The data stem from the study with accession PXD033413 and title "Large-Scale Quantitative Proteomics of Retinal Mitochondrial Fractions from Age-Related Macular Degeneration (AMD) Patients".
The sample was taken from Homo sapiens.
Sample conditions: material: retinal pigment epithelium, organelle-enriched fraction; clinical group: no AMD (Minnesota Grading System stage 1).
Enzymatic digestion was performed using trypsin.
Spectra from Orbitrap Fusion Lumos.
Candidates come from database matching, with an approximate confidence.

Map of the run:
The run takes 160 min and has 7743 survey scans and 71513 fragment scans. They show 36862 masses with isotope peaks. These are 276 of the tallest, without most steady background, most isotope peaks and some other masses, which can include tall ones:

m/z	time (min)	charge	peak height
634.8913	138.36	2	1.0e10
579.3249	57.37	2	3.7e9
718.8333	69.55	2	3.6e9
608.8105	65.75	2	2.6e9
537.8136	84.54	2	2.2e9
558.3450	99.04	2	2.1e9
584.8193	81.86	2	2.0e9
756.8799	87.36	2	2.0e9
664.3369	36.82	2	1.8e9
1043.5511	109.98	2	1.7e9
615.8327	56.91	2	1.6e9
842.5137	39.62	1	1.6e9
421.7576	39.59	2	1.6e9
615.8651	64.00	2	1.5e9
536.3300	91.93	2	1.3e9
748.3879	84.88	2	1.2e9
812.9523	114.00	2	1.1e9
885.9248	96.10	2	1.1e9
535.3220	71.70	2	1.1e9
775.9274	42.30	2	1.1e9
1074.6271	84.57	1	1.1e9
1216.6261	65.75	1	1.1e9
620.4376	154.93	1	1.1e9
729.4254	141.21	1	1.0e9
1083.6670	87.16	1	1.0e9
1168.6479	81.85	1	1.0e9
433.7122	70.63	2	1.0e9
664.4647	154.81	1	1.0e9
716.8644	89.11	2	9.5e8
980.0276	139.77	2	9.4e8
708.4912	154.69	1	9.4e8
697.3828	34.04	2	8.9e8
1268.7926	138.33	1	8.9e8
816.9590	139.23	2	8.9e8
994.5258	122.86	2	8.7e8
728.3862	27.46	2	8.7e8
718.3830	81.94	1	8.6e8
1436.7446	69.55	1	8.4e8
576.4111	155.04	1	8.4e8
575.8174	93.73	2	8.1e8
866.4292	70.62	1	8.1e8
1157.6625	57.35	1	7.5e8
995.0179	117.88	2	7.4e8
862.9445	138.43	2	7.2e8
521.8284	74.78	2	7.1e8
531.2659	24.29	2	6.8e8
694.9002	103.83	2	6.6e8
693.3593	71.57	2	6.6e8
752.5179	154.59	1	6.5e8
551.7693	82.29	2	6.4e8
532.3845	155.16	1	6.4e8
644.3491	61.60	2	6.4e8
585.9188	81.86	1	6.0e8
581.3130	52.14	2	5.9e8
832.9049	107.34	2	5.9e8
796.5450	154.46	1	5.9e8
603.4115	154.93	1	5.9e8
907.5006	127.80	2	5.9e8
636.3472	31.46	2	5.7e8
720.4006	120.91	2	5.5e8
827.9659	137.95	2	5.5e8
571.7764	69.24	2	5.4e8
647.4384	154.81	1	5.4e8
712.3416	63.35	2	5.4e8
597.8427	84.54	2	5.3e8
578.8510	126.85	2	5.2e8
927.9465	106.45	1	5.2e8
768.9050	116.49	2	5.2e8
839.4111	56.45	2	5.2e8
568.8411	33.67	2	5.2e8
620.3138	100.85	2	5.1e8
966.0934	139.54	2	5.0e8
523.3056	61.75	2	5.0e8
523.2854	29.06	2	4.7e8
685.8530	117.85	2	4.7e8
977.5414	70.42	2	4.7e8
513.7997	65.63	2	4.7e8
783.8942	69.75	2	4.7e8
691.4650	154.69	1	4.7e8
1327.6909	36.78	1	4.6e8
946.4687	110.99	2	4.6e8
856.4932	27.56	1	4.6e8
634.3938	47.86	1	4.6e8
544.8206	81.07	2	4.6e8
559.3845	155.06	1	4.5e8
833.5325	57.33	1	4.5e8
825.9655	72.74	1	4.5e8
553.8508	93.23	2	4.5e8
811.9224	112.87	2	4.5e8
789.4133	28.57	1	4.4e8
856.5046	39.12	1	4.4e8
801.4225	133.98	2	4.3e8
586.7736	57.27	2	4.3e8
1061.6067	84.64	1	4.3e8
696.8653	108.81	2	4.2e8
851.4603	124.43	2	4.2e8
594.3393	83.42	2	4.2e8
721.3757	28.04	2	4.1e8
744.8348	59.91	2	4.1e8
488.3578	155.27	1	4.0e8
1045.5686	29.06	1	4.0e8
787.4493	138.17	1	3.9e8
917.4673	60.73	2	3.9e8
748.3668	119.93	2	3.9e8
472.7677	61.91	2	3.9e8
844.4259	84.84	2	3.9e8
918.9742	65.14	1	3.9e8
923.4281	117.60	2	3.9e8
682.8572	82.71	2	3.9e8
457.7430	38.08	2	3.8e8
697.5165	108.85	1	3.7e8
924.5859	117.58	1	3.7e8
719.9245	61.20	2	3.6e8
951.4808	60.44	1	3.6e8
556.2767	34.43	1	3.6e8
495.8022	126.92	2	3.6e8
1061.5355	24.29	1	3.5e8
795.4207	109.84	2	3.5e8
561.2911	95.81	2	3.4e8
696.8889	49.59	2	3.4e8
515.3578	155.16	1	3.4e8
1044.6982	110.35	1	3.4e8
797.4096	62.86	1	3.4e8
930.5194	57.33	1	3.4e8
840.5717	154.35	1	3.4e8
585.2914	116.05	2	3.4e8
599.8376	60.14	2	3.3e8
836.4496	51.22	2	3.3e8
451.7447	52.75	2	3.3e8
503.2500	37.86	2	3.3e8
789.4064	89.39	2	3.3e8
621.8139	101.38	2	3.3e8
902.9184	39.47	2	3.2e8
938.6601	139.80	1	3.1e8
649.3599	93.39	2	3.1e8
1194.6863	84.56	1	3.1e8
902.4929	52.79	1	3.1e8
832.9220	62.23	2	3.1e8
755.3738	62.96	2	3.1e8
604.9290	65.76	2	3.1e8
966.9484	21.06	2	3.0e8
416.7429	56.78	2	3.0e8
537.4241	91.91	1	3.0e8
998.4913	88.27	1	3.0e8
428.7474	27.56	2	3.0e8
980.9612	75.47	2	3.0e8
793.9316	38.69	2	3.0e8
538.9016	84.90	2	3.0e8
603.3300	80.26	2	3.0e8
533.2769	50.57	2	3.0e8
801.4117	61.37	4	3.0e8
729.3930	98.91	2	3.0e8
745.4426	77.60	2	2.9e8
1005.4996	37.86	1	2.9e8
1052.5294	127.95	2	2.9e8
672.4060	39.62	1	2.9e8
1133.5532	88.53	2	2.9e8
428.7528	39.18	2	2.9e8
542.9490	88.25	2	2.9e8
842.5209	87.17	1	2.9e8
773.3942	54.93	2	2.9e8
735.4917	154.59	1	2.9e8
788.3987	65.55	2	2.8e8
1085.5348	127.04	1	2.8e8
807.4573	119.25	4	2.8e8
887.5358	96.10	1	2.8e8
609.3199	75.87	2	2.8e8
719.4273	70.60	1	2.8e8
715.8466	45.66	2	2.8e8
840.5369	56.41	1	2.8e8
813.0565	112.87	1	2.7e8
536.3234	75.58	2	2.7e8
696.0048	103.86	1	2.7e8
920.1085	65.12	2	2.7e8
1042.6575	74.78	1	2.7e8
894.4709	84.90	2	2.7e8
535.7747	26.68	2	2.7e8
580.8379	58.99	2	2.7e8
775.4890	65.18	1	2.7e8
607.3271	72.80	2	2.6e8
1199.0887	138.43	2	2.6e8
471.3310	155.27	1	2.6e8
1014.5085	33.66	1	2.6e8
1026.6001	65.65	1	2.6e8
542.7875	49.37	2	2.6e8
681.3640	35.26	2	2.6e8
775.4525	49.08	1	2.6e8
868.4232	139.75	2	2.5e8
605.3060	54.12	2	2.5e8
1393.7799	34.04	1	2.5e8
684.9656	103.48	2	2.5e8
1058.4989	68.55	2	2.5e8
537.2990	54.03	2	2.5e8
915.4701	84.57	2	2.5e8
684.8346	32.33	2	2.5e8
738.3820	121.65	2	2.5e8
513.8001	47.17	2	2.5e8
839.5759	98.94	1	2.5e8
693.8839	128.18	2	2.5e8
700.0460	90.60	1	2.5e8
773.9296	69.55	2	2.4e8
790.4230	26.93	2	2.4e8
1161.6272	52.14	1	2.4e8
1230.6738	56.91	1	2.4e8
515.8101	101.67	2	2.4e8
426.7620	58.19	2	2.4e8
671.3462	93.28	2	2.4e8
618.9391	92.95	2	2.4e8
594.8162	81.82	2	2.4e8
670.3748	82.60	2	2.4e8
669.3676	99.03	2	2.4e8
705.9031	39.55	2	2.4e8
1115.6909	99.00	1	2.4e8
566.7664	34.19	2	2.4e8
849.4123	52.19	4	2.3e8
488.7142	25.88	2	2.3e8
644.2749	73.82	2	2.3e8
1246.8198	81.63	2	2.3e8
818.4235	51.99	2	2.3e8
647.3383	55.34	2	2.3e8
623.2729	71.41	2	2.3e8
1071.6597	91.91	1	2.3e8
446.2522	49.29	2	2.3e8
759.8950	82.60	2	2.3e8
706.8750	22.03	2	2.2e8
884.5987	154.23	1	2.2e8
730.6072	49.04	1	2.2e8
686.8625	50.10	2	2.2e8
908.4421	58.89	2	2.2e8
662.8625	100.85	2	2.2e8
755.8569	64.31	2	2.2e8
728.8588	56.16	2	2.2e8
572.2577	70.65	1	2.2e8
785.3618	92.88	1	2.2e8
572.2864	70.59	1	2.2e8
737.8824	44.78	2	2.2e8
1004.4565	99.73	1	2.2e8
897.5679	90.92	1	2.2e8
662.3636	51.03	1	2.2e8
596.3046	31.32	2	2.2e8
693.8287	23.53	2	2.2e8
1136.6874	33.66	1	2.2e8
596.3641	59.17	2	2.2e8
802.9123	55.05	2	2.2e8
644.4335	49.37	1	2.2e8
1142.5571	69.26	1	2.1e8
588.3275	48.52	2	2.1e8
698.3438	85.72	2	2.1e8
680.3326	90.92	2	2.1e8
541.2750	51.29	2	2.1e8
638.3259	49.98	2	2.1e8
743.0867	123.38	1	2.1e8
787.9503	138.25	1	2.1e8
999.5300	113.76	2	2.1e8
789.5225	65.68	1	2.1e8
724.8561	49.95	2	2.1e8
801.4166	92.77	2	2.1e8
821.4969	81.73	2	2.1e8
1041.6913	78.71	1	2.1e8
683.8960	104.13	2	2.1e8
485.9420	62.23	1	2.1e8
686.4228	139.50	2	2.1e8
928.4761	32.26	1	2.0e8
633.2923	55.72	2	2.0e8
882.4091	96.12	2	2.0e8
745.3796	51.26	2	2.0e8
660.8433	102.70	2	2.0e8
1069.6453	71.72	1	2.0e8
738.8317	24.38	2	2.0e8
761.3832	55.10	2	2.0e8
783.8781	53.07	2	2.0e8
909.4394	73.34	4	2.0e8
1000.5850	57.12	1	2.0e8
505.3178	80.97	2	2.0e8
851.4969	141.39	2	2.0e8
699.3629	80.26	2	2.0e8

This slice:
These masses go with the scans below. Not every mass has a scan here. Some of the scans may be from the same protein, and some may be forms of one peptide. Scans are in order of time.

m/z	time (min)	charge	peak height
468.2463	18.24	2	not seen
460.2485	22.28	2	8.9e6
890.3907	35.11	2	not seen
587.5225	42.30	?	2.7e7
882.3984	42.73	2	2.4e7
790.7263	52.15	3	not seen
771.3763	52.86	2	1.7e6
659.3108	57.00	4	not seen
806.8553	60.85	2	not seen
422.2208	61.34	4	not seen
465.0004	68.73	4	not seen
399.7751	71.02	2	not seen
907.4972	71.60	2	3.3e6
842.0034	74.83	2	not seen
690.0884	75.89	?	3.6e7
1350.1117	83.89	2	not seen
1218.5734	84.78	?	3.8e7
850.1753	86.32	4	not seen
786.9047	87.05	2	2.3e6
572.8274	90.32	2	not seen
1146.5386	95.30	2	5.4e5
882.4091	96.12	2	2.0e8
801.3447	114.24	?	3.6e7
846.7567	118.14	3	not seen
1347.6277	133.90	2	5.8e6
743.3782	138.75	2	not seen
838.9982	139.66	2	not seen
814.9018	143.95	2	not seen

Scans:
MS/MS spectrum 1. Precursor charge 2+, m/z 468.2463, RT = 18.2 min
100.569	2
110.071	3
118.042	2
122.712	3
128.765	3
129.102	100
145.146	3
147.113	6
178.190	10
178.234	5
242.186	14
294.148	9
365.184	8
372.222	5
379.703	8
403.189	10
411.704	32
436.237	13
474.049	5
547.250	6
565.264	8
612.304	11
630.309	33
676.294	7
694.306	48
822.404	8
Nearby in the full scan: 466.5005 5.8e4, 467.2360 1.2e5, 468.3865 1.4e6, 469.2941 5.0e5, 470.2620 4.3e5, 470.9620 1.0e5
Candidates:
1. LKEEAAM(ox)K (prob. 99%)
Peaks accounted for: 147.113 [y1 +K]; 294.148 [y2 +M(ox)]; 365.184 [y3 +A]; 565.264 [y5 +EA]; 694.306 [y6 +E]; 822.404 [y7 +K]; 411.704 [y7^2+]; 242.186 [b2 +LK]; 129.102 [y1-H2O]; 372.222 [y4-CH4SO]; 547.250 [y5-H2O]; 630.309 [y6-CH4SO]; 676.294 [y6-H2O]; 379.703 [y7-CH4SO^2+]; 403.189 [y7-NH3^2+]

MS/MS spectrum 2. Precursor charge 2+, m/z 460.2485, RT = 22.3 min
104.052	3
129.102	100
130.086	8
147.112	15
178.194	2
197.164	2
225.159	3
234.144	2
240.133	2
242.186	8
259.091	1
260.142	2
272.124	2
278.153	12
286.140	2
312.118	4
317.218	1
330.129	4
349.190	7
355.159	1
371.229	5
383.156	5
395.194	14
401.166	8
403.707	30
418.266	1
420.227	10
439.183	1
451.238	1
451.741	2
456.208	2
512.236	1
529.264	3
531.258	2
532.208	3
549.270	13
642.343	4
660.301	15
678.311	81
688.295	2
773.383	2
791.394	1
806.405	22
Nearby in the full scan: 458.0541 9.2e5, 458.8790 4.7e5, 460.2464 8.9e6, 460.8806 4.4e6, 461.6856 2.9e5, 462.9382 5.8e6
Compared with scan 1, this peptide measures about 16.00 Da lighter. The peaks in common include that scan's b2 and y1. Moved by the same mass: scan 1's y2 to 278.153, y3 to 349.190, y5 to 549.270, y6 to 678.311, y7 to 806.405.
Candidates:
1. LKEEAAMK (prob. 99%)
Peaks accounted for: 147.112 [y1 +K]; 278.153 [y2 +M]; 349.190 [y3 +A]; 420.227 [y4 +A]; 549.270 [y5 +E]; 678.311 [y6 +E]; 806.405 [y7 +K]; 403.707 [y7^2+]; 242.186 [b2 +LK]; 371.229 [b3 +E]; 642.343 [b6 +EAA]; 773.383 [b7 +M]; 129.102 [y1-H2O]; 130.086 [y1-NH3]; 260.142 [y2-H2O]; 531.258 [y5-H2O]; 660.301 [y6-H2O]; 395.194 [y7-NH3^2+]; 225.159 [b2-NH3]; 451.238 [parent-H2O^2+]; 259.091 [int EE]; 272.124 [int EAA]; 312.118 [int EEA-H2O]; 330.129 [int EEA]; 401.166 [int EEAA]; 104.052 [immonium M]

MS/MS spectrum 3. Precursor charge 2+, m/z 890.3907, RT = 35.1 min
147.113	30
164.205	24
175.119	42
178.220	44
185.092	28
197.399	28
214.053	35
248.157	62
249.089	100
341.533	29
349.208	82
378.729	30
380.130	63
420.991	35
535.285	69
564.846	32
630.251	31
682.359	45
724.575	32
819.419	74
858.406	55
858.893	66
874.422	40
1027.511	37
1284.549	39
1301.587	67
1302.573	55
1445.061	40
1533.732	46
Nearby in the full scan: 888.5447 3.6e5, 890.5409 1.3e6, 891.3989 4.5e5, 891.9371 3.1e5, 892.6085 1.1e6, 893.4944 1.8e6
Candidates:
1. TM(ox)MVNC(cam)HAHFWTTK (prob. 98%)
Peaks accounted for: 147.113 [y1 +K]; 248.157 [y2 +T]; 349.208 [y3 +T]; 535.285 [y4 +W]; 682.359 [y5 +F]; 819.419 [y6 +H]; 1027.511 [y8 +HA]; 1301.587 [y10 +NC(cam)]; 249.089 [b2 +TM(ox)]; 380.130 [b3 +M]; 1284.549 [y10-NH3]; 185.092 [b2-CH4SO]

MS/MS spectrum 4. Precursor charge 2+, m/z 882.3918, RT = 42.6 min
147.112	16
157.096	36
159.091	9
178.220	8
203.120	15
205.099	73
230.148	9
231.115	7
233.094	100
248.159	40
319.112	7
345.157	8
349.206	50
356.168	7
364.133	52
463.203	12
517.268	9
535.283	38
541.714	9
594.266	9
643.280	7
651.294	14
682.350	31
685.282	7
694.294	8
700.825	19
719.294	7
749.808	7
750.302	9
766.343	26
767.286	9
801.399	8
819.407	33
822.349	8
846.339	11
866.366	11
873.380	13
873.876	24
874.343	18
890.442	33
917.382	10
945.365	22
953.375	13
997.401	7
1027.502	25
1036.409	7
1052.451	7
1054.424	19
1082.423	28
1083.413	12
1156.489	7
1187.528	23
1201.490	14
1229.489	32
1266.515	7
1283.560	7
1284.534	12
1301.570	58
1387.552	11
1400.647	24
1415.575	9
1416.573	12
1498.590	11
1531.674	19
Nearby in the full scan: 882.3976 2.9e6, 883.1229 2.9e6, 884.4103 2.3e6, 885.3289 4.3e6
Relative to scan 3, this peptide measures about 16.00 Da lighter. Recurring here: that scan's y1, y2, y3, y4, y5, y6, y8 and y10. Moved by the same mass: that scan's b2 to 233.094, b3 to 364.133.
Candidates:
1. TMMVNC(cam)HAHFWTTK (prob. 99%)
Peaks accounted for: 147.112 [y1 +K]; 248.159 [y2 +T]; 349.206 [y3 +T]; 535.283 [y4 +W]; 682.350 [y5 +F]; 819.407 [y6 +H]; 890.442 [y7 +A]; 1027.502 [y8 +H]; 1187.528 [y9 +C(cam)]; 594.266 [y9^2+]; 1301.570 [y10 +N]; 651.294 [y10^2+]; 1400.647 [y11 +V]; 700.825 [y11^2+]; 1531.674 [y12 +M]; 766.343 [y12^2+]; 233.094 [b2 +TM]; 364.133 [b3 +M]; 463.203 [b4 +V]; 945.365 [b8]; 1082.423 [b9 +H]; 541.714 [b9^2+]; 1229.489 [b10 +F]; 1415.575 [b11 +W]; 230.148 [y2-H2O]; 517.268 [y4-H2O]; 801.399 [y6-H2O]; 1283.560 [y10-H2O]; 1284.534 [y10-NH3]; 1498.590 [b12-H2O]; 749.808 [b12-H2O^2+]; 750.302 [b12-NH3^2+]; 205.099 [a2]; 1054.424 [a9]; 1201.490 [a10]; 873.380 [parent-H2O^2+]; 873.876 [parent-NH3^2+]; 203.120 [int MV-CO]; 231.115 [int MV]; 345.157 [int MVN]; 356.168 [int AHF]; 159.091 [immonium W]; 1416.573 [b11 iso1]

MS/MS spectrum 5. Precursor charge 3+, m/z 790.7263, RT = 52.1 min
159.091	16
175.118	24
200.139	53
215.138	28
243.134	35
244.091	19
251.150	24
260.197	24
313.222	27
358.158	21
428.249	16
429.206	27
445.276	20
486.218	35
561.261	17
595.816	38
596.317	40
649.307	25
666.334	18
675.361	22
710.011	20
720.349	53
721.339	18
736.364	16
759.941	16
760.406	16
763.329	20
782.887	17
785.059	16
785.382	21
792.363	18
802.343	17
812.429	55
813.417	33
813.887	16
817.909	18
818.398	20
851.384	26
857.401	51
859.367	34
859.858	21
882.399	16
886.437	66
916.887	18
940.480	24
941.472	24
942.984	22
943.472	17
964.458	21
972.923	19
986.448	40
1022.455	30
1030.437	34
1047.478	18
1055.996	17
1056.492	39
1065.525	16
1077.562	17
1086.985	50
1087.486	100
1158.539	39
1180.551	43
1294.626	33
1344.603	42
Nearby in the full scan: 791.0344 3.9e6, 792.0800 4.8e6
Candidates:
1. LEDQLHDLTDLHQHETANLK (prob. 99%)
Peaks accounted for: 260.197 [y2 +LK]; 445.276 [y4 +AN]; 675.361 [y6 +ET]; 812.429 [y7 +H]; 940.480 [y8 +Q]; 1077.562 [y9 +H]; 595.816 [y10^2+ +L]; 760.406 [y13^2+ +LTD]; 817.909 [y14^2+ +D]; 886.437 [y15^2+ +H]; 942.984 [y16^2+ +L]; 243.134 [b2 +LE]; 358.158 [b3 +D]; 486.218 [b4 +Q]; 736.364 [b6 +LH]; 851.384 [b7 +D]; 964.458 [b8 +L]; 1065.525 [b9 +T]; 1180.551 [b10 +D]; 1055.996 [b18^2+]; 428.249 [y4-NH3]; 1047.478 [b18-NH3^2+]; 215.138 [a2]; 785.059 [parent-NH3^3+]; 596.317 [y10^2+ iso1]; 1056.492 [b18^2+ iso1]
Probable second peptide in the scan: AKLDNLDEEWATEHAC(cam)QVSR/3 at m/z 791.37, with 175.118 [y1]; 200.139 [b2]; 313.222 [b3]; 649.307 [y5]; 720.349 [y6]; 857.401 [y7]; 986.448 [y8]; 1344.603 [y11]

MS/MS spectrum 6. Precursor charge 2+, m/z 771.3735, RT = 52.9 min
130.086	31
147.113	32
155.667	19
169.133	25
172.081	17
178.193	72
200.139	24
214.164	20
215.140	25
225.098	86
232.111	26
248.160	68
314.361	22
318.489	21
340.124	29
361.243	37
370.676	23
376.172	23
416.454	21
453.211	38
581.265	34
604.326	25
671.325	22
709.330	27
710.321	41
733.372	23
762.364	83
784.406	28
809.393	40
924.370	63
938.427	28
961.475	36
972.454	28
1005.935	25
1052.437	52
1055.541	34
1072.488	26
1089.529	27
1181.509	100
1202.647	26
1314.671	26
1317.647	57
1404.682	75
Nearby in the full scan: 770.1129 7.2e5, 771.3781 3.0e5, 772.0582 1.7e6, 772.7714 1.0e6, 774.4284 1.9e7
Candidates:
1. HSDLQEVENEITK (prob. 99%)
Peaks accounted for: 147.113 [y1 +K]; 248.160 [y2 +T]; 361.243 [y3 +I]; 604.326 [y5 +NE]; 733.372 [y6 +E]; 961.475 [y8 +EV]; 1089.529 [y9 +Q]; 1202.647 [y10 +L]; 1317.647 [y11 +D]; 1404.682 [y12 +S]; 225.098 [b2 +HS]; 340.124 [b3 +D]; 453.211 [b4 +L]; 581.265 [b5 +Q]; 710.321 [b6 +E]; 809.393 [b7 +V]; 938.427 [b8 +E]; 1181.509 [b10 +NE]; 130.086 [y1-NH3]; 762.364 [parent-H2O^2+]; 215.140 [int IT]

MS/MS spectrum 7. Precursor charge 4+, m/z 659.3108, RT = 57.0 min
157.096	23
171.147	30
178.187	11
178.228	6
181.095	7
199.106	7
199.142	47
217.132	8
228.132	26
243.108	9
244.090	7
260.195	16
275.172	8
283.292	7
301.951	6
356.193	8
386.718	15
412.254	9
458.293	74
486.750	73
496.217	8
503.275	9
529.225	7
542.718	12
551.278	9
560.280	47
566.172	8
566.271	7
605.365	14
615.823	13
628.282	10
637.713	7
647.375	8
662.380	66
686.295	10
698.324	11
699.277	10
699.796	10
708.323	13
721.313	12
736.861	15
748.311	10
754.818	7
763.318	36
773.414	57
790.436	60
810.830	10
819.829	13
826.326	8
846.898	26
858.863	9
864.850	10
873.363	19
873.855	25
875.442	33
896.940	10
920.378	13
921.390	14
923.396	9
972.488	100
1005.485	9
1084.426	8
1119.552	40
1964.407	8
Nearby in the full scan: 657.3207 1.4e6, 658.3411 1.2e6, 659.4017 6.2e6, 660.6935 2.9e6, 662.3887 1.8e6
Candidates:
1. VGAVDADKHHSLGGQYGVQGFPTIK with an iron(III) ion in place of three protons (+52.911 Da) (unlocalised) (prob. 40%)
2. anything else (prob. 60%)
Peaks accounted for: 260.195 [y2 +IK]; 458.293 [y4 +PT]; 605.365 [y5 +F]; 662.380 [y6 +G]; 790.436 [y7 +Q]; 157.096 [b2 +VG]; 228.132 [b3 +A]; 566.172 [b6 +VD(fe)A]; 699.277 [b14^2+]; 763.318 [b15^2+ +Q]; 873.363 [b17^2+ +YG]; 773.414 [y7-NH3]; 386.718 [y7-H2O^2+]; 864.850 [b17-NH3^2+]; 243.108 [int GGQ]; 356.193 [int LGGQ]

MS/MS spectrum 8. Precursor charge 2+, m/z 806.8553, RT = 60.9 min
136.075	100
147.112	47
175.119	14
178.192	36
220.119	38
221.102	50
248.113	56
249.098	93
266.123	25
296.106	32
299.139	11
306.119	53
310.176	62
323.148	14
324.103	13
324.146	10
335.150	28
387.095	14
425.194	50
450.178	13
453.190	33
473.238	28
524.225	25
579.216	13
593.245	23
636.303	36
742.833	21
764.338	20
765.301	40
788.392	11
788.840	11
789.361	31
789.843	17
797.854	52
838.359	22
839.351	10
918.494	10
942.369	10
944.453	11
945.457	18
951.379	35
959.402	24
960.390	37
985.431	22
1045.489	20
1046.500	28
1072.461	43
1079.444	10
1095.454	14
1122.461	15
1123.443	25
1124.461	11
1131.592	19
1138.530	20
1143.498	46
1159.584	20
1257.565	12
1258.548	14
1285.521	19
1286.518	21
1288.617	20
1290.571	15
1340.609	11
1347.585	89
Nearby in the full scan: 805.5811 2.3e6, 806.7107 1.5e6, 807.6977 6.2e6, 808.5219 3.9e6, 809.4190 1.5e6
Candidates:
1. QHGFASFSDYYYK (prob. 99%)
Peaks accounted for: 147.112 [y1 +K]; 310.176 [y2 +Y]; 473.238 [y3 +Y]; 636.303 [y4 +Y]; 838.359 [y6 +SD]; 985.431 [y7 +F]; 1072.461 [y8 +S]; 1143.498 [y9 +A]; 1290.571 [y10 +F]; 1347.585 [y11 +G]; 742.833 [y12^2+ +H]; 266.123 [b2 +QH]; 323.148 [b3 +G]; 248.113 [b2-H2O]; 249.098 [b2-NH3]; 306.119 [b3-NH3]; 453.190 [b4-NH3]; 524.225 [b5-NH3]; 959.402 [b9-H2O]; 960.390 [b9-NH3]; 1122.461 [b10-H2O]; 1123.443 [b10-NH3]; 1285.521 [b11-H2O]; 1286.518 [b11-NH3]; 797.854 [parent-H2O^2+]; 136.075 [immonium Y]

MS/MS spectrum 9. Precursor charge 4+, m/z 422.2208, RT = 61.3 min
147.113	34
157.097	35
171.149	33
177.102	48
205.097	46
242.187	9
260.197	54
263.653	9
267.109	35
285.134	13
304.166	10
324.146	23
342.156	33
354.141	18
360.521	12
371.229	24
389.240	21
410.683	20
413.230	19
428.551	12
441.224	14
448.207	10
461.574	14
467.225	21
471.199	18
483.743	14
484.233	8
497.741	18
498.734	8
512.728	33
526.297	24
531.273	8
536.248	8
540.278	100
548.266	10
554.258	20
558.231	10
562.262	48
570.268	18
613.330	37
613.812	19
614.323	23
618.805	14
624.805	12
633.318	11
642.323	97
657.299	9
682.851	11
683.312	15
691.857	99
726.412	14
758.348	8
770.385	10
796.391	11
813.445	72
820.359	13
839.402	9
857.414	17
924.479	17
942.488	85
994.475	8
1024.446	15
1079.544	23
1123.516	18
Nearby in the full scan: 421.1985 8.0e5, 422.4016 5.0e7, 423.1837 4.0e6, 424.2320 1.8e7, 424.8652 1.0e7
Candidates:
1. FGVVGFHESLSHELK (prob. 99%)
Peaks accounted for: 147.113 [y1 +K]; 260.197 [y2 +L]; 389.240 [y3 +E]; 526.297 [y4 +H]; 263.653 [y4^2+]; 613.330 [y5 +S]; 726.412 [y6 +L]; 813.445 [y7 +S]; 942.488 [y8 +E]; 1079.544 [y9 +H]; 540.278 [y9^2+]; 360.521 [y9^3+]; 613.812 [y10^2+ +F]; 642.323 [y11^2+ +G]; 428.551 [y11^3+]; 691.857 [y12^2+ +V]; 461.574 [y12^3+]; 205.097 [b2 +FG]; 304.166 [b3 +V]; 770.385 [b14^2+]; 242.187 [y2-H2O]; 371.229 [y3-H2O]; 924.479 [y8-H2O]; 531.273 [y9-H2O^2+]; 633.318 [y11-H2O^2+]; 682.851 [y12-H2O^2+]; 177.102 [a2]; 157.097 [int GV]; 267.109 [int HE]; 285.134 [int FH]; 342.156 [int GFH]; 354.141 [int HES]; 441.224 [int VGFH]; 467.225 [int HESL]; 471.199 [int GFHE]

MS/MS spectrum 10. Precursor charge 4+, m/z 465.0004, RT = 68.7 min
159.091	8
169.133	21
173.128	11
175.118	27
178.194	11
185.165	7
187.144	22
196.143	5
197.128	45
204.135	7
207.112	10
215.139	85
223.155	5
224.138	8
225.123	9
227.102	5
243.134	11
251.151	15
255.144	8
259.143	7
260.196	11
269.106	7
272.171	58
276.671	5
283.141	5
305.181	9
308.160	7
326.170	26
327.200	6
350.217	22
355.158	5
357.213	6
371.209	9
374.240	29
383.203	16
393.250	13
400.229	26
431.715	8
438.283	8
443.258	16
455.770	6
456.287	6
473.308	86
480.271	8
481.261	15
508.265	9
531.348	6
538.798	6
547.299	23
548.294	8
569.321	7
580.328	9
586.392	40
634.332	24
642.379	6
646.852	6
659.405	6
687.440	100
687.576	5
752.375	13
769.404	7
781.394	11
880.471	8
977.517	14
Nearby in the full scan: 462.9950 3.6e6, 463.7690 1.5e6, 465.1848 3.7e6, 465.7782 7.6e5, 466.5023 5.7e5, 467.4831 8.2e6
Candidates:
1. VLHMVGDKPVFSFQPR (prob. 99%)
Peaks accounted for: 175.118 [y1 +R]; 272.171 [y2 +P]; 400.229 [y3 +Q]; 547.299 [y4 +F]; 634.332 [y5 +S]; 781.394 [y6 +F]; 350.217 [b3 +VLH]; 481.261 [b4 +M]; 580.328 [b5 +V]; 752.375 [b7 +GD]; 880.471 [b8 +K]; 977.517 [b9 +P]; 538.798 [b10^2+ +V]; 255.144 [y2-NH3]; 383.203 [y3-NH3]; 646.852 [b12-H2O^2+]; 185.165 [a2]

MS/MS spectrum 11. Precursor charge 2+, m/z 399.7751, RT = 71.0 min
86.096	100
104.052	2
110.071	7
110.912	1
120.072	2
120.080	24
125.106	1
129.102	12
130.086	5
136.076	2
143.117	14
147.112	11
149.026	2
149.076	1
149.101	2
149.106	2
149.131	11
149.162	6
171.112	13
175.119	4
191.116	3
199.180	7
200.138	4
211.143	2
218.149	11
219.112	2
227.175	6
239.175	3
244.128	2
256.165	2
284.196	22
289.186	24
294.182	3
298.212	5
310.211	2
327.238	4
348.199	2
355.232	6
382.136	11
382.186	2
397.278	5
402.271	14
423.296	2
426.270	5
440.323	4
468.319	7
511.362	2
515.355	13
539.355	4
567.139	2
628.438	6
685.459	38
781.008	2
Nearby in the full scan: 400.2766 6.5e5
Candidates:
1. IGLLLAAK (prob. 99%)
Peaks accounted for: 147.112 [y1 +K]; 218.149 [y2 +A]; 289.186 [y3 +A]; 402.271 [y4 +L]; 515.355 [y5 +L]; 628.438 [y6 +L]; 685.459 [y7 +G]; 171.112 [b2 +IG]; 284.196 [b3 +L]; 397.278 [b4 +L]; 129.102 [y1-H2O]; 130.086 [y1-NH3]; 200.138 [y2-H2O]; 143.117 [a2]; 199.180 [int LL-CO]; 227.175 [int LL]; 256.165 [int LAA]; 298.212 [int LLA]; 86.096 [immonium L/I]

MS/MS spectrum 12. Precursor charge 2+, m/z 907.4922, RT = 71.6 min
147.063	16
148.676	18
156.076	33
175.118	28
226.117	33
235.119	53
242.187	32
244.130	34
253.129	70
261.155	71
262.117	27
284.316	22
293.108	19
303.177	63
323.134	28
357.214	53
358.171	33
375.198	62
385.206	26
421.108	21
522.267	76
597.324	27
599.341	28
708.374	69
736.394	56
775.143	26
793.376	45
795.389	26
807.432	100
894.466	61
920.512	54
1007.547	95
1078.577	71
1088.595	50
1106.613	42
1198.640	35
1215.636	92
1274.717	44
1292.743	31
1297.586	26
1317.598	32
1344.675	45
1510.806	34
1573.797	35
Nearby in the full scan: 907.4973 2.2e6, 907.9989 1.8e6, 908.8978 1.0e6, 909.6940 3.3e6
Candidates:
1. LKDIEHALSVSVFNNK (prob. 99%)
Peaks accounted for: 261.155 [y2 +NK]; 375.198 [y3 +N]; 522.267 [y4 +F]; 708.374 [y6 +SV]; 894.466 [y8 +SV]; 1078.577 [y10 +AL]; 1215.636 [y11 +H]; 1344.675 [y12 +E]; 242.187 [b2 +LK]; 357.214 [b3 +D]; 599.341 [b5 +IE]; 736.394 [b6 +H]; 807.432 [b7 +A]; 920.512 [b8 +L]; 1007.547 [b9 +S]; 1106.613 [b10 +V]; 597.324 [b11^2+ +S]; 1292.743 [b12 +V]; 244.130 [y2-NH3]; 358.171 [y3-NH3]; 1198.640 [y11-NH3]; 1088.595 [b10-H2O]; 1274.717 [b12-H2O]; 262.117 [int FN]

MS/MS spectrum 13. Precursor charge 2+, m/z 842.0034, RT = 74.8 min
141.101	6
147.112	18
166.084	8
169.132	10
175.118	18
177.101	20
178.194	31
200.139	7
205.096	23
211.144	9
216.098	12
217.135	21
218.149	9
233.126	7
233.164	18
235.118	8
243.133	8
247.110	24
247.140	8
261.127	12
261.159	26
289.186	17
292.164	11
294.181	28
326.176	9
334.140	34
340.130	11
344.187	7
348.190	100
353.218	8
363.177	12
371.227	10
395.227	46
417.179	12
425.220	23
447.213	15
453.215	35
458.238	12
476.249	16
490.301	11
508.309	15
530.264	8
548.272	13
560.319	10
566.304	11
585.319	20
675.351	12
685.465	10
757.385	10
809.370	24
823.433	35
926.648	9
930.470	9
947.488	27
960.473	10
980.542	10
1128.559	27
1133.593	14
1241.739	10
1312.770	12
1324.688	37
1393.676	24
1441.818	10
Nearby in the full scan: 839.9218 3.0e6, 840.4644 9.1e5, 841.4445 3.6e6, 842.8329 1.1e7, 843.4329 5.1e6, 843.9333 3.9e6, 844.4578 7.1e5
Relative to scan 11, this peptide measures about 884.46 Da heavier. The peaks in common include scan 11's y1, y2, y3 and y7.
Candidates:
1. KLEAEADKIGLLLAAK (prob. 90%)
Peaks accounted for: 147.112 [y1 +K]; 218.149 [y2 +A]; 289.186 [y3 +A]; 685.465 [y7]; 926.648 [y9 +KI]; 1241.739 [y12 +EAD]; 1312.770 [y13 +A]; 1441.818 [y14 +E]; 371.227 [b3 +KLE]; 200.139 [y2-H2O]; 353.218 [b3-H2O]; 980.542 [b9-H2O]

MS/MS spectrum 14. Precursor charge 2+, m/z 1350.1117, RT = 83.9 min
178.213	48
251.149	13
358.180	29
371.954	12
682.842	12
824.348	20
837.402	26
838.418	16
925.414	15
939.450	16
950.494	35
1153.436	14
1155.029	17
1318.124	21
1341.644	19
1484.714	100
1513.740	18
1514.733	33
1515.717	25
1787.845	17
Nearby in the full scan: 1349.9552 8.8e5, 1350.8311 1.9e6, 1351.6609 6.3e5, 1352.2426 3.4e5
Candidates:
1. VEYPIM(ox)YSTDPENGHIFNC(cam)IQR (prob. 60%)
2. anything else (prob. 40%)
Peaks accounted for: 837.402 [y6]; 950.494 [y7 +I]; 1484.714 [y12]; 1787.845 [y15 +STD]; 1318.124 [parent-CH4SO^2+]; 358.180 [int PIM(ox)]

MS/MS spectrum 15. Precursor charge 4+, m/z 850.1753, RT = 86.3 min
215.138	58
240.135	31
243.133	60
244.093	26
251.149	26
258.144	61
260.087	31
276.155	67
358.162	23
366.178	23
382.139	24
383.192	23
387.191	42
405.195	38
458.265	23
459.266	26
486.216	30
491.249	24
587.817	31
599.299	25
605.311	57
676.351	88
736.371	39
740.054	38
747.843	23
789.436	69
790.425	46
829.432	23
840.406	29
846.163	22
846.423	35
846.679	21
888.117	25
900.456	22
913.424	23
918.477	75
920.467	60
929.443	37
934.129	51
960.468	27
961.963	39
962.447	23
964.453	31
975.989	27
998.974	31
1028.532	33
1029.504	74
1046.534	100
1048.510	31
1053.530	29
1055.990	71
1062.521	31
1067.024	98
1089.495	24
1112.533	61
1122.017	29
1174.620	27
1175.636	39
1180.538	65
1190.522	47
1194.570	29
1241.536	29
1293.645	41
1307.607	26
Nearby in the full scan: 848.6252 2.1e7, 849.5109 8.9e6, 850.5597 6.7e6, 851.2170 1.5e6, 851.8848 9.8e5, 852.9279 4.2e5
Compared with scan 5, the neutral mass is about 1027.52 Da heavier. The peaks in common include scan 5's b2, b3, b4, b6, b10 and b18^2+.
Candidates:
1. LEDQLHDLTDLHQHETANLKQELASIEEK (prob. 99%)
Peaks accounted for: 276.155 [y2 +EK]; 405.195 [y3 +E]; 605.311 [y5 +SI]; 676.351 [y6 +A]; 789.436 [y7 +L]; 918.477 [y8 +E]; 1046.534 [y9 +Q]; 1174.620 [y10 +K]; 587.817 [y10^2+]; 920.467 [y16^2+]; 740.054 [y19^3+ +LHQ]; 888.117 [y23^3+]; 243.133 [b2 +LE]; 358.162 [b3 +D]; 486.216 [b4 +Q]; 599.299 [b5 +L]; 736.371 [b6 +H]; 1180.538 [b10]; 1293.645 [b11 +L]; 998.974 [b17^2+]; 1055.990 [b18^2+ +N]; 1112.533 [b19^2+ +L]; 258.144 [y2-H2O]; 387.191 [y3-H2O]; 900.456 [y8-H2O]; 1028.532 [y9-H2O]; 1029.504 [y9-NH3]; 975.989 [y17-NH3^2+]; 1048.510 [b9-NH3]; 215.138 [a2]; 244.093 [int DQ]; 251.149 [int LH]; 366.178 [int LHD]

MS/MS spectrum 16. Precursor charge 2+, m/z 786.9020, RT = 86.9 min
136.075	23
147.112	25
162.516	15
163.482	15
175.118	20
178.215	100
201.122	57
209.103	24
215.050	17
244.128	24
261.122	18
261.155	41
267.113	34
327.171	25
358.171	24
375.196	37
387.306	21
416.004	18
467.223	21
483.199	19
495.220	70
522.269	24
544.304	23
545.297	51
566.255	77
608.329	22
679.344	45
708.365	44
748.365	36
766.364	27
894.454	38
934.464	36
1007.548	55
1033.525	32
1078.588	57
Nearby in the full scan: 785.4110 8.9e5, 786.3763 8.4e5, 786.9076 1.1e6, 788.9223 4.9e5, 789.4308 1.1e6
Compared with scan 12, the neutral mass is about 241.18 Da lighter. Shared peaks include scan 12's y2, y3, y4, y6, y8 and y10. Shifted by that mass: scan 12's b6 to 495.220 (b4 here), b7 to 566.255 (b5 here), b8 to 679.344 (b6 here), b9 to 766.364 (b7 here).
Candidates:
1. DIEHALSVSVFNNK (prob. 99%)
Peaks accounted for: 147.112 [y1 +K]; 261.155 [y2 +N]; 375.196 [y3 +N]; 522.269 [y4 +F]; 708.365 [y6 +SV]; 894.454 [y8 +SV]; 1007.548 [y9 +L]; 1078.588 [y10 +A]; 608.329 [y11^2+ +H]; 495.220 [b4]; 566.255 [b5 +A]; 679.344 [b6 +L]; 766.364 [b7 +S]; 244.128 [y2-NH3]; 358.171 [y3-NH3]; 748.365 [b7-H2O]; 934.464 [b9-H2O]; 1033.525 [b10-H2O]; 201.122 [a2]; 467.223 [a4]; 209.103 [int HA]

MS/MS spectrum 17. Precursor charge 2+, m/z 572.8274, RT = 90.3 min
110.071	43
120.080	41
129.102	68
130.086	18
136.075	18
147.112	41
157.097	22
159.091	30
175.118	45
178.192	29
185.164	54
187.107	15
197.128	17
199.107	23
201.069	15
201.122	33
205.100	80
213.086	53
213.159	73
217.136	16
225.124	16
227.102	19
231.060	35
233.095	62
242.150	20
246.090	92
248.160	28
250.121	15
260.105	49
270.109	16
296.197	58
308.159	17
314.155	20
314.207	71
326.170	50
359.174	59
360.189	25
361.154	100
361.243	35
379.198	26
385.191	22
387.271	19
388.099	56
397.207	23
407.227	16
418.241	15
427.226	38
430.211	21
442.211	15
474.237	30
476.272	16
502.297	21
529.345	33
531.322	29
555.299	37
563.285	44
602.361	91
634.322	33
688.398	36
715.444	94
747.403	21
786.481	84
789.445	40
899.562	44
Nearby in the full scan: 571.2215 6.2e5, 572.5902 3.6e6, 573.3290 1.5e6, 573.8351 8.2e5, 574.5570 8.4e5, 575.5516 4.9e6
Candidates:
1. MNLAIALTAAR (prob. 99%)
Peaks accounted for: 175.118 [y1 +R]; 418.241 [y4 +TAA]; 531.322 [y5 +L]; 602.361 [y6 +A]; 715.444 [y7 +I]; 786.481 [y8 +A]; 899.562 [y9 +L]; 246.090 [b2 +MN]; 359.174 [b3 +L]; 430.211 [b4 +A]
Probable second peptide in the scan: SKEVAWNLTSVDLVR/3 at m/z 572.98, with 387.271 [y3]; 502.297 [y4]; 688.398 [y6]; 789.445 [y7]

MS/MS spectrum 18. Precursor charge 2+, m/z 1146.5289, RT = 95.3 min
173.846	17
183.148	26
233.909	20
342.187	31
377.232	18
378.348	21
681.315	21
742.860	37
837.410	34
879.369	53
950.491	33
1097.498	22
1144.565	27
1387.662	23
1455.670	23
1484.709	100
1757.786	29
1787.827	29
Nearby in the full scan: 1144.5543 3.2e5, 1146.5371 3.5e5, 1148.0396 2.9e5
Candidates:
1. PIMYSTDPENGHIFNC(cam)IQR (prob. 90%)
Peaks accounted for: 837.410 [y6]; 950.491 [y7 +I]; 1144.565 [y9 +GH]; 1387.662 [y11 +EN]; 1484.709 [y12 +P]; 742.860 [y12^2+]; 1787.827 [y15 +STD]; 342.187 [b3 +PIM]; 1455.670 [b13]; 183.148 [a2]

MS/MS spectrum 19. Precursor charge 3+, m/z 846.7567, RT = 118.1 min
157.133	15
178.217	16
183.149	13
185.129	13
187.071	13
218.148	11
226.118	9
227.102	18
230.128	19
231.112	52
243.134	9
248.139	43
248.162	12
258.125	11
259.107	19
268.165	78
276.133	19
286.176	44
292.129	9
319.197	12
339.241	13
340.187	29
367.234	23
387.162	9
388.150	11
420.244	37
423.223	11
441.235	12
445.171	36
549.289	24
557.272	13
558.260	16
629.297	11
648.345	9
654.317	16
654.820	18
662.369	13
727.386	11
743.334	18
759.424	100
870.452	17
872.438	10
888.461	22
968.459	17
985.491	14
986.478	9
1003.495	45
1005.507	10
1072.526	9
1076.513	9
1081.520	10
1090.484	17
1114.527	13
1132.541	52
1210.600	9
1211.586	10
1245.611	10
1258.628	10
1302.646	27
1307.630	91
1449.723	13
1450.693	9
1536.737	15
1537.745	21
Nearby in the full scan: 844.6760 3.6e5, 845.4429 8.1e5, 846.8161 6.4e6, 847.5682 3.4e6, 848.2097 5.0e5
Candidates:
1. QFEGLADKLSFGLEDEPLETATK (prob. 99%)
Peaks accounted for: 248.162 [y2 +TK]; 319.197 [y3 +A]; 420.244 [y4 +T]; 549.289 [y5 +E]; 662.369 [y6 +L]; 759.424 [y7 +P]; 888.461 [y8 +E]; 1003.495 [y9 +D]; 1132.541 [y10 +E]; 1245.611 [y11 +L]; 1302.646 [y12 +G]; 1449.723 [y13 +F]; 1536.737 [y14 +S]; 276.133 [b2 +QF]; 870.452 [y8-H2O]; 986.478 [y9-NH3]; 1114.527 [y10-H2O]; 258.125 [b2-H2O]; 259.107 [b2-NH3]; 387.162 [b3-H2O]; 388.150 [b3-NH3]; 445.171 [b4-NH3]; 557.272 [b5-H2O]; 558.260 [b5-NH3]; 629.297 [b6-NH3]; 743.334 [b7-H2O]; 985.491 [b9-NH3]; 1072.526 [b10-NH3]; 248.139 [a2]; 157.133 [int LA-CO]; 185.129 [int LA]; 187.071 [int EG]; 227.102 [int EP]; 243.134 [int LE]; 292.129 [int SFG]; 340.187 [int EPL]; 441.235 [int PLET]; 1537.745 [y14 iso1]

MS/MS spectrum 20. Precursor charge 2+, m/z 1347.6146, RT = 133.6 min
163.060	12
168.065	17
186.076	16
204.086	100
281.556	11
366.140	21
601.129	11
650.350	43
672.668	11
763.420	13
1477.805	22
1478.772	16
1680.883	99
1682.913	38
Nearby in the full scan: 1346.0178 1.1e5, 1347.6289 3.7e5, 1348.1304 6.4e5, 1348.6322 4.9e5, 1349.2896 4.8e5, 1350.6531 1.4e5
Candidates: no peptide assigned

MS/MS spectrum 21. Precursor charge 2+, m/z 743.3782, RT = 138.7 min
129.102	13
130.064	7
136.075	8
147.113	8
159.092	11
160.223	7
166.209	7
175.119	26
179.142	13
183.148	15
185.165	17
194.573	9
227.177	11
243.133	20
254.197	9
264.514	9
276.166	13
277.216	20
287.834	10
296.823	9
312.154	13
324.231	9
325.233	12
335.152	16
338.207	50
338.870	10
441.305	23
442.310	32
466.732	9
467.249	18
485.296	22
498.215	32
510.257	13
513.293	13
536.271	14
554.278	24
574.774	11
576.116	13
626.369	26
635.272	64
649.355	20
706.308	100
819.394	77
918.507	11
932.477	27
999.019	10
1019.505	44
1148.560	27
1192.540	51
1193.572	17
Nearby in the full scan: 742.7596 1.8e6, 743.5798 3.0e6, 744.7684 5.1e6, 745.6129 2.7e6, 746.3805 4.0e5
Candidates:
1. (pyro)-QLLESLLAHYC(cam)R (prob. 99%)
Peaks accounted for: 175.119 [y1 +R]; 335.152 [y2 +C(cam)]; 498.215 [y3 +Y]; 635.272 [y4 +H]; 706.308 [y5 +A]; 819.394 [y6 +L]; 932.477 [y7 +L]; 1019.505 [y8 +S]; 510.257 [y8^2+]; 1148.560 [y9 +E]; 574.774 [y9^2+]; 338.207 [b3 +(pyro)-QLL]; 467.249 [b4 +E]; 554.278 [b5 +S]; 536.271 [b5-H2O]; 649.355 [b6-H2O]; 227.177 [int LL]; 243.133 [int LE]; 136.075 [immonium Y]

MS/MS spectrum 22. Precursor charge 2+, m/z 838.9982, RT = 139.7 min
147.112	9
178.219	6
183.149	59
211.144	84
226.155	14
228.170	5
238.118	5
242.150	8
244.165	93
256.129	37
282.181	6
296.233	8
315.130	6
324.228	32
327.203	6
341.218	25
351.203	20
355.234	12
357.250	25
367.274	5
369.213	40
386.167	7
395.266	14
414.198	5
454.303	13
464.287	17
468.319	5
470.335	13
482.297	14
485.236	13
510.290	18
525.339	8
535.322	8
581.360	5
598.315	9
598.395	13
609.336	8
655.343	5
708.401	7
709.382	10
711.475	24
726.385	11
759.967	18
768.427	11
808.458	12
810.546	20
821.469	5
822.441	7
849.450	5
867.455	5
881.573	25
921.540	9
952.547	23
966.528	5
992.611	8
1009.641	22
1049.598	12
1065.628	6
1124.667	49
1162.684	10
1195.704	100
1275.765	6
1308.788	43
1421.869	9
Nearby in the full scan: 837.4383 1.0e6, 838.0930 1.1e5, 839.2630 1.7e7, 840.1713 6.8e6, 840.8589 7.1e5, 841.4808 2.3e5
Candidates:
1. SAPLIADQAVLQLLPK (prob. 99%)
Peaks accounted for: 147.112 [y1 +K]; 244.165 [y2 +P]; 357.250 [y3 +L]; 470.335 [y4 +L]; 598.395 [y5 +Q]; 711.475 [y6 +L]; 810.546 [y7 +V]; 1009.641 [y9 +QA]; 1124.667 [y10 +D]; 1195.704 [y11 +A]; 1308.788 [y12 +I]; 1421.869 [y13 +L]; 759.967 [y14^2+ +P]; 256.129 [b3 +SAP]; 369.213 [b4 +L]; 482.297 [b5 +I]; 867.455 [b9]; 966.528 [b10 +V]; 226.155 [y2-H2O]; 581.360 [y5-NH3]; 992.611 [y9-NH3]; 238.118 [b3-H2O]; 351.203 [b4-H2O]; 464.287 [b5-H2O]; 535.322 [b6-H2O]; 849.450 [b9-H2O]; 341.218 [a4]; 454.303 [a5]; 183.149 [int PL-CO]; 211.144 [int PL]; 242.150 [int LQ]; 282.181 [int APL]; 315.130 [int ADQ]; 324.228 [int PLI]; 355.234 [int LQL]; 386.167 [int ADQA]; 395.266 [int APLI]; 414.198 [int DQAV]; 468.319 [int LQLL]; 510.290 [int PLIAD]

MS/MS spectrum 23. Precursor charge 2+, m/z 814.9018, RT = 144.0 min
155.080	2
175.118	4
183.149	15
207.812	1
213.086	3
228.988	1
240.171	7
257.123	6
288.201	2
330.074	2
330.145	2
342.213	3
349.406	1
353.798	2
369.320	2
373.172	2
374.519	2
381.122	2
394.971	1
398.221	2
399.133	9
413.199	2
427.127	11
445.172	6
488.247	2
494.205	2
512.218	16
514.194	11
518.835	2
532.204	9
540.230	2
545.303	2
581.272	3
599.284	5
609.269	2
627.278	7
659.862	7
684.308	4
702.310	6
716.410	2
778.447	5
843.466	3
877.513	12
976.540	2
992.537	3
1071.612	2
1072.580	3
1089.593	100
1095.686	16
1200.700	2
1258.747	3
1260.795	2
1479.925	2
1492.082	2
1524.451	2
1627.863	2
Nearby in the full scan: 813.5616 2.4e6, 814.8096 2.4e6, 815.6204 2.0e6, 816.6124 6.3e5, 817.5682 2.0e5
Candidates: not identified

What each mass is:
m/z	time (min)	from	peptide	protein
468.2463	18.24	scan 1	LKEEAAM(ox)K	FAM162A
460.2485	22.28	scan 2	LKEEAAMK	FAM162A
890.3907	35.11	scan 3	TM(ox)MVNC(cam)HAHFWTTK	RDH10
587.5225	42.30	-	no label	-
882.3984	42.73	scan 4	TMMVNC(cam)HAHFWTTK	RDH10
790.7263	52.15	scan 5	LEDQLHDLTDLHQHETANLK	TMCC3
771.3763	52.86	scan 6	HSDLQEVENEITK	HEG1
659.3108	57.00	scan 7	VGAVDADKHHSLGGQYGVQGFPTIK with an iron(III) ion in place of three protons (+52.911 Da) (unlocalised) (only a guess)	PDIA6, if the peptide is right
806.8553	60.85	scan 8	QHGFASFSDYYYK	SARAF
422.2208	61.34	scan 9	FGVVGFHESLSHELK	RDH10
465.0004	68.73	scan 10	VLHMVGDKPVFSFQPR	SARS2
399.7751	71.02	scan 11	IGLLLAAK	OMA1
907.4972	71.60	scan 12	LKDIEHALSVSVFNNK	TOR1A
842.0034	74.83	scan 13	KLEAEADKIGLLLAAK	OMA1
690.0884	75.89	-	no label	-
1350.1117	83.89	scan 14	VEYPIM(ox)YSTDPENGHIFNC(cam)IQR (uncertain)	MGST3, if the peptide is right
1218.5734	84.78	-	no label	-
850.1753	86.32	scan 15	LEDQLHDLTDLHQHETANLKQELASIEEK	TMCC3
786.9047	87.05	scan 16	DIEHALSVSVFNNK	TOR1A
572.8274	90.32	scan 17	MNLAIALTAAR	GPD2
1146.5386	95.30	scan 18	PIMYSTDPENGHIFNC(cam)IQR	MGST3
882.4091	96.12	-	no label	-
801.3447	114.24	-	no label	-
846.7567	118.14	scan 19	QFEGLADKLSFGLEDEPLETATK	ERLIN2
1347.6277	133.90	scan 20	no label	-
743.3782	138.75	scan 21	(pyro)-QLLESLLAHYC(cam)R	WDR59
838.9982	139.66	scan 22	SAPLIADQAVLQLLPK	NCEH1
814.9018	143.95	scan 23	no label	-

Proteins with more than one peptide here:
- Scans 3, 4 and 9: 2 peptides of Retinol dehydrogenase 10 (RDH10, Q8IZV5). These scans cover residues 165-178 and 215-229 of its 341 residues.
- Scans 5 and 15: 2 peptides of Transmembrane and coiled-coil domain protein 3 (TMCC3, Q9ULS5). These scans cover residues 336-364 of its 477 residues.
- Scans 11 and 13: 2 peptides of Metalloendopeptidase OMA1, mitochondrial (OMA1, Q96E52). These scans cover residues 390-405 of its 524 residues.
- Scans 12 and 16: 2 peptides of Torsin-1A (TOR1A, O14656). These scans cover residues 233-248 of its 332 residues.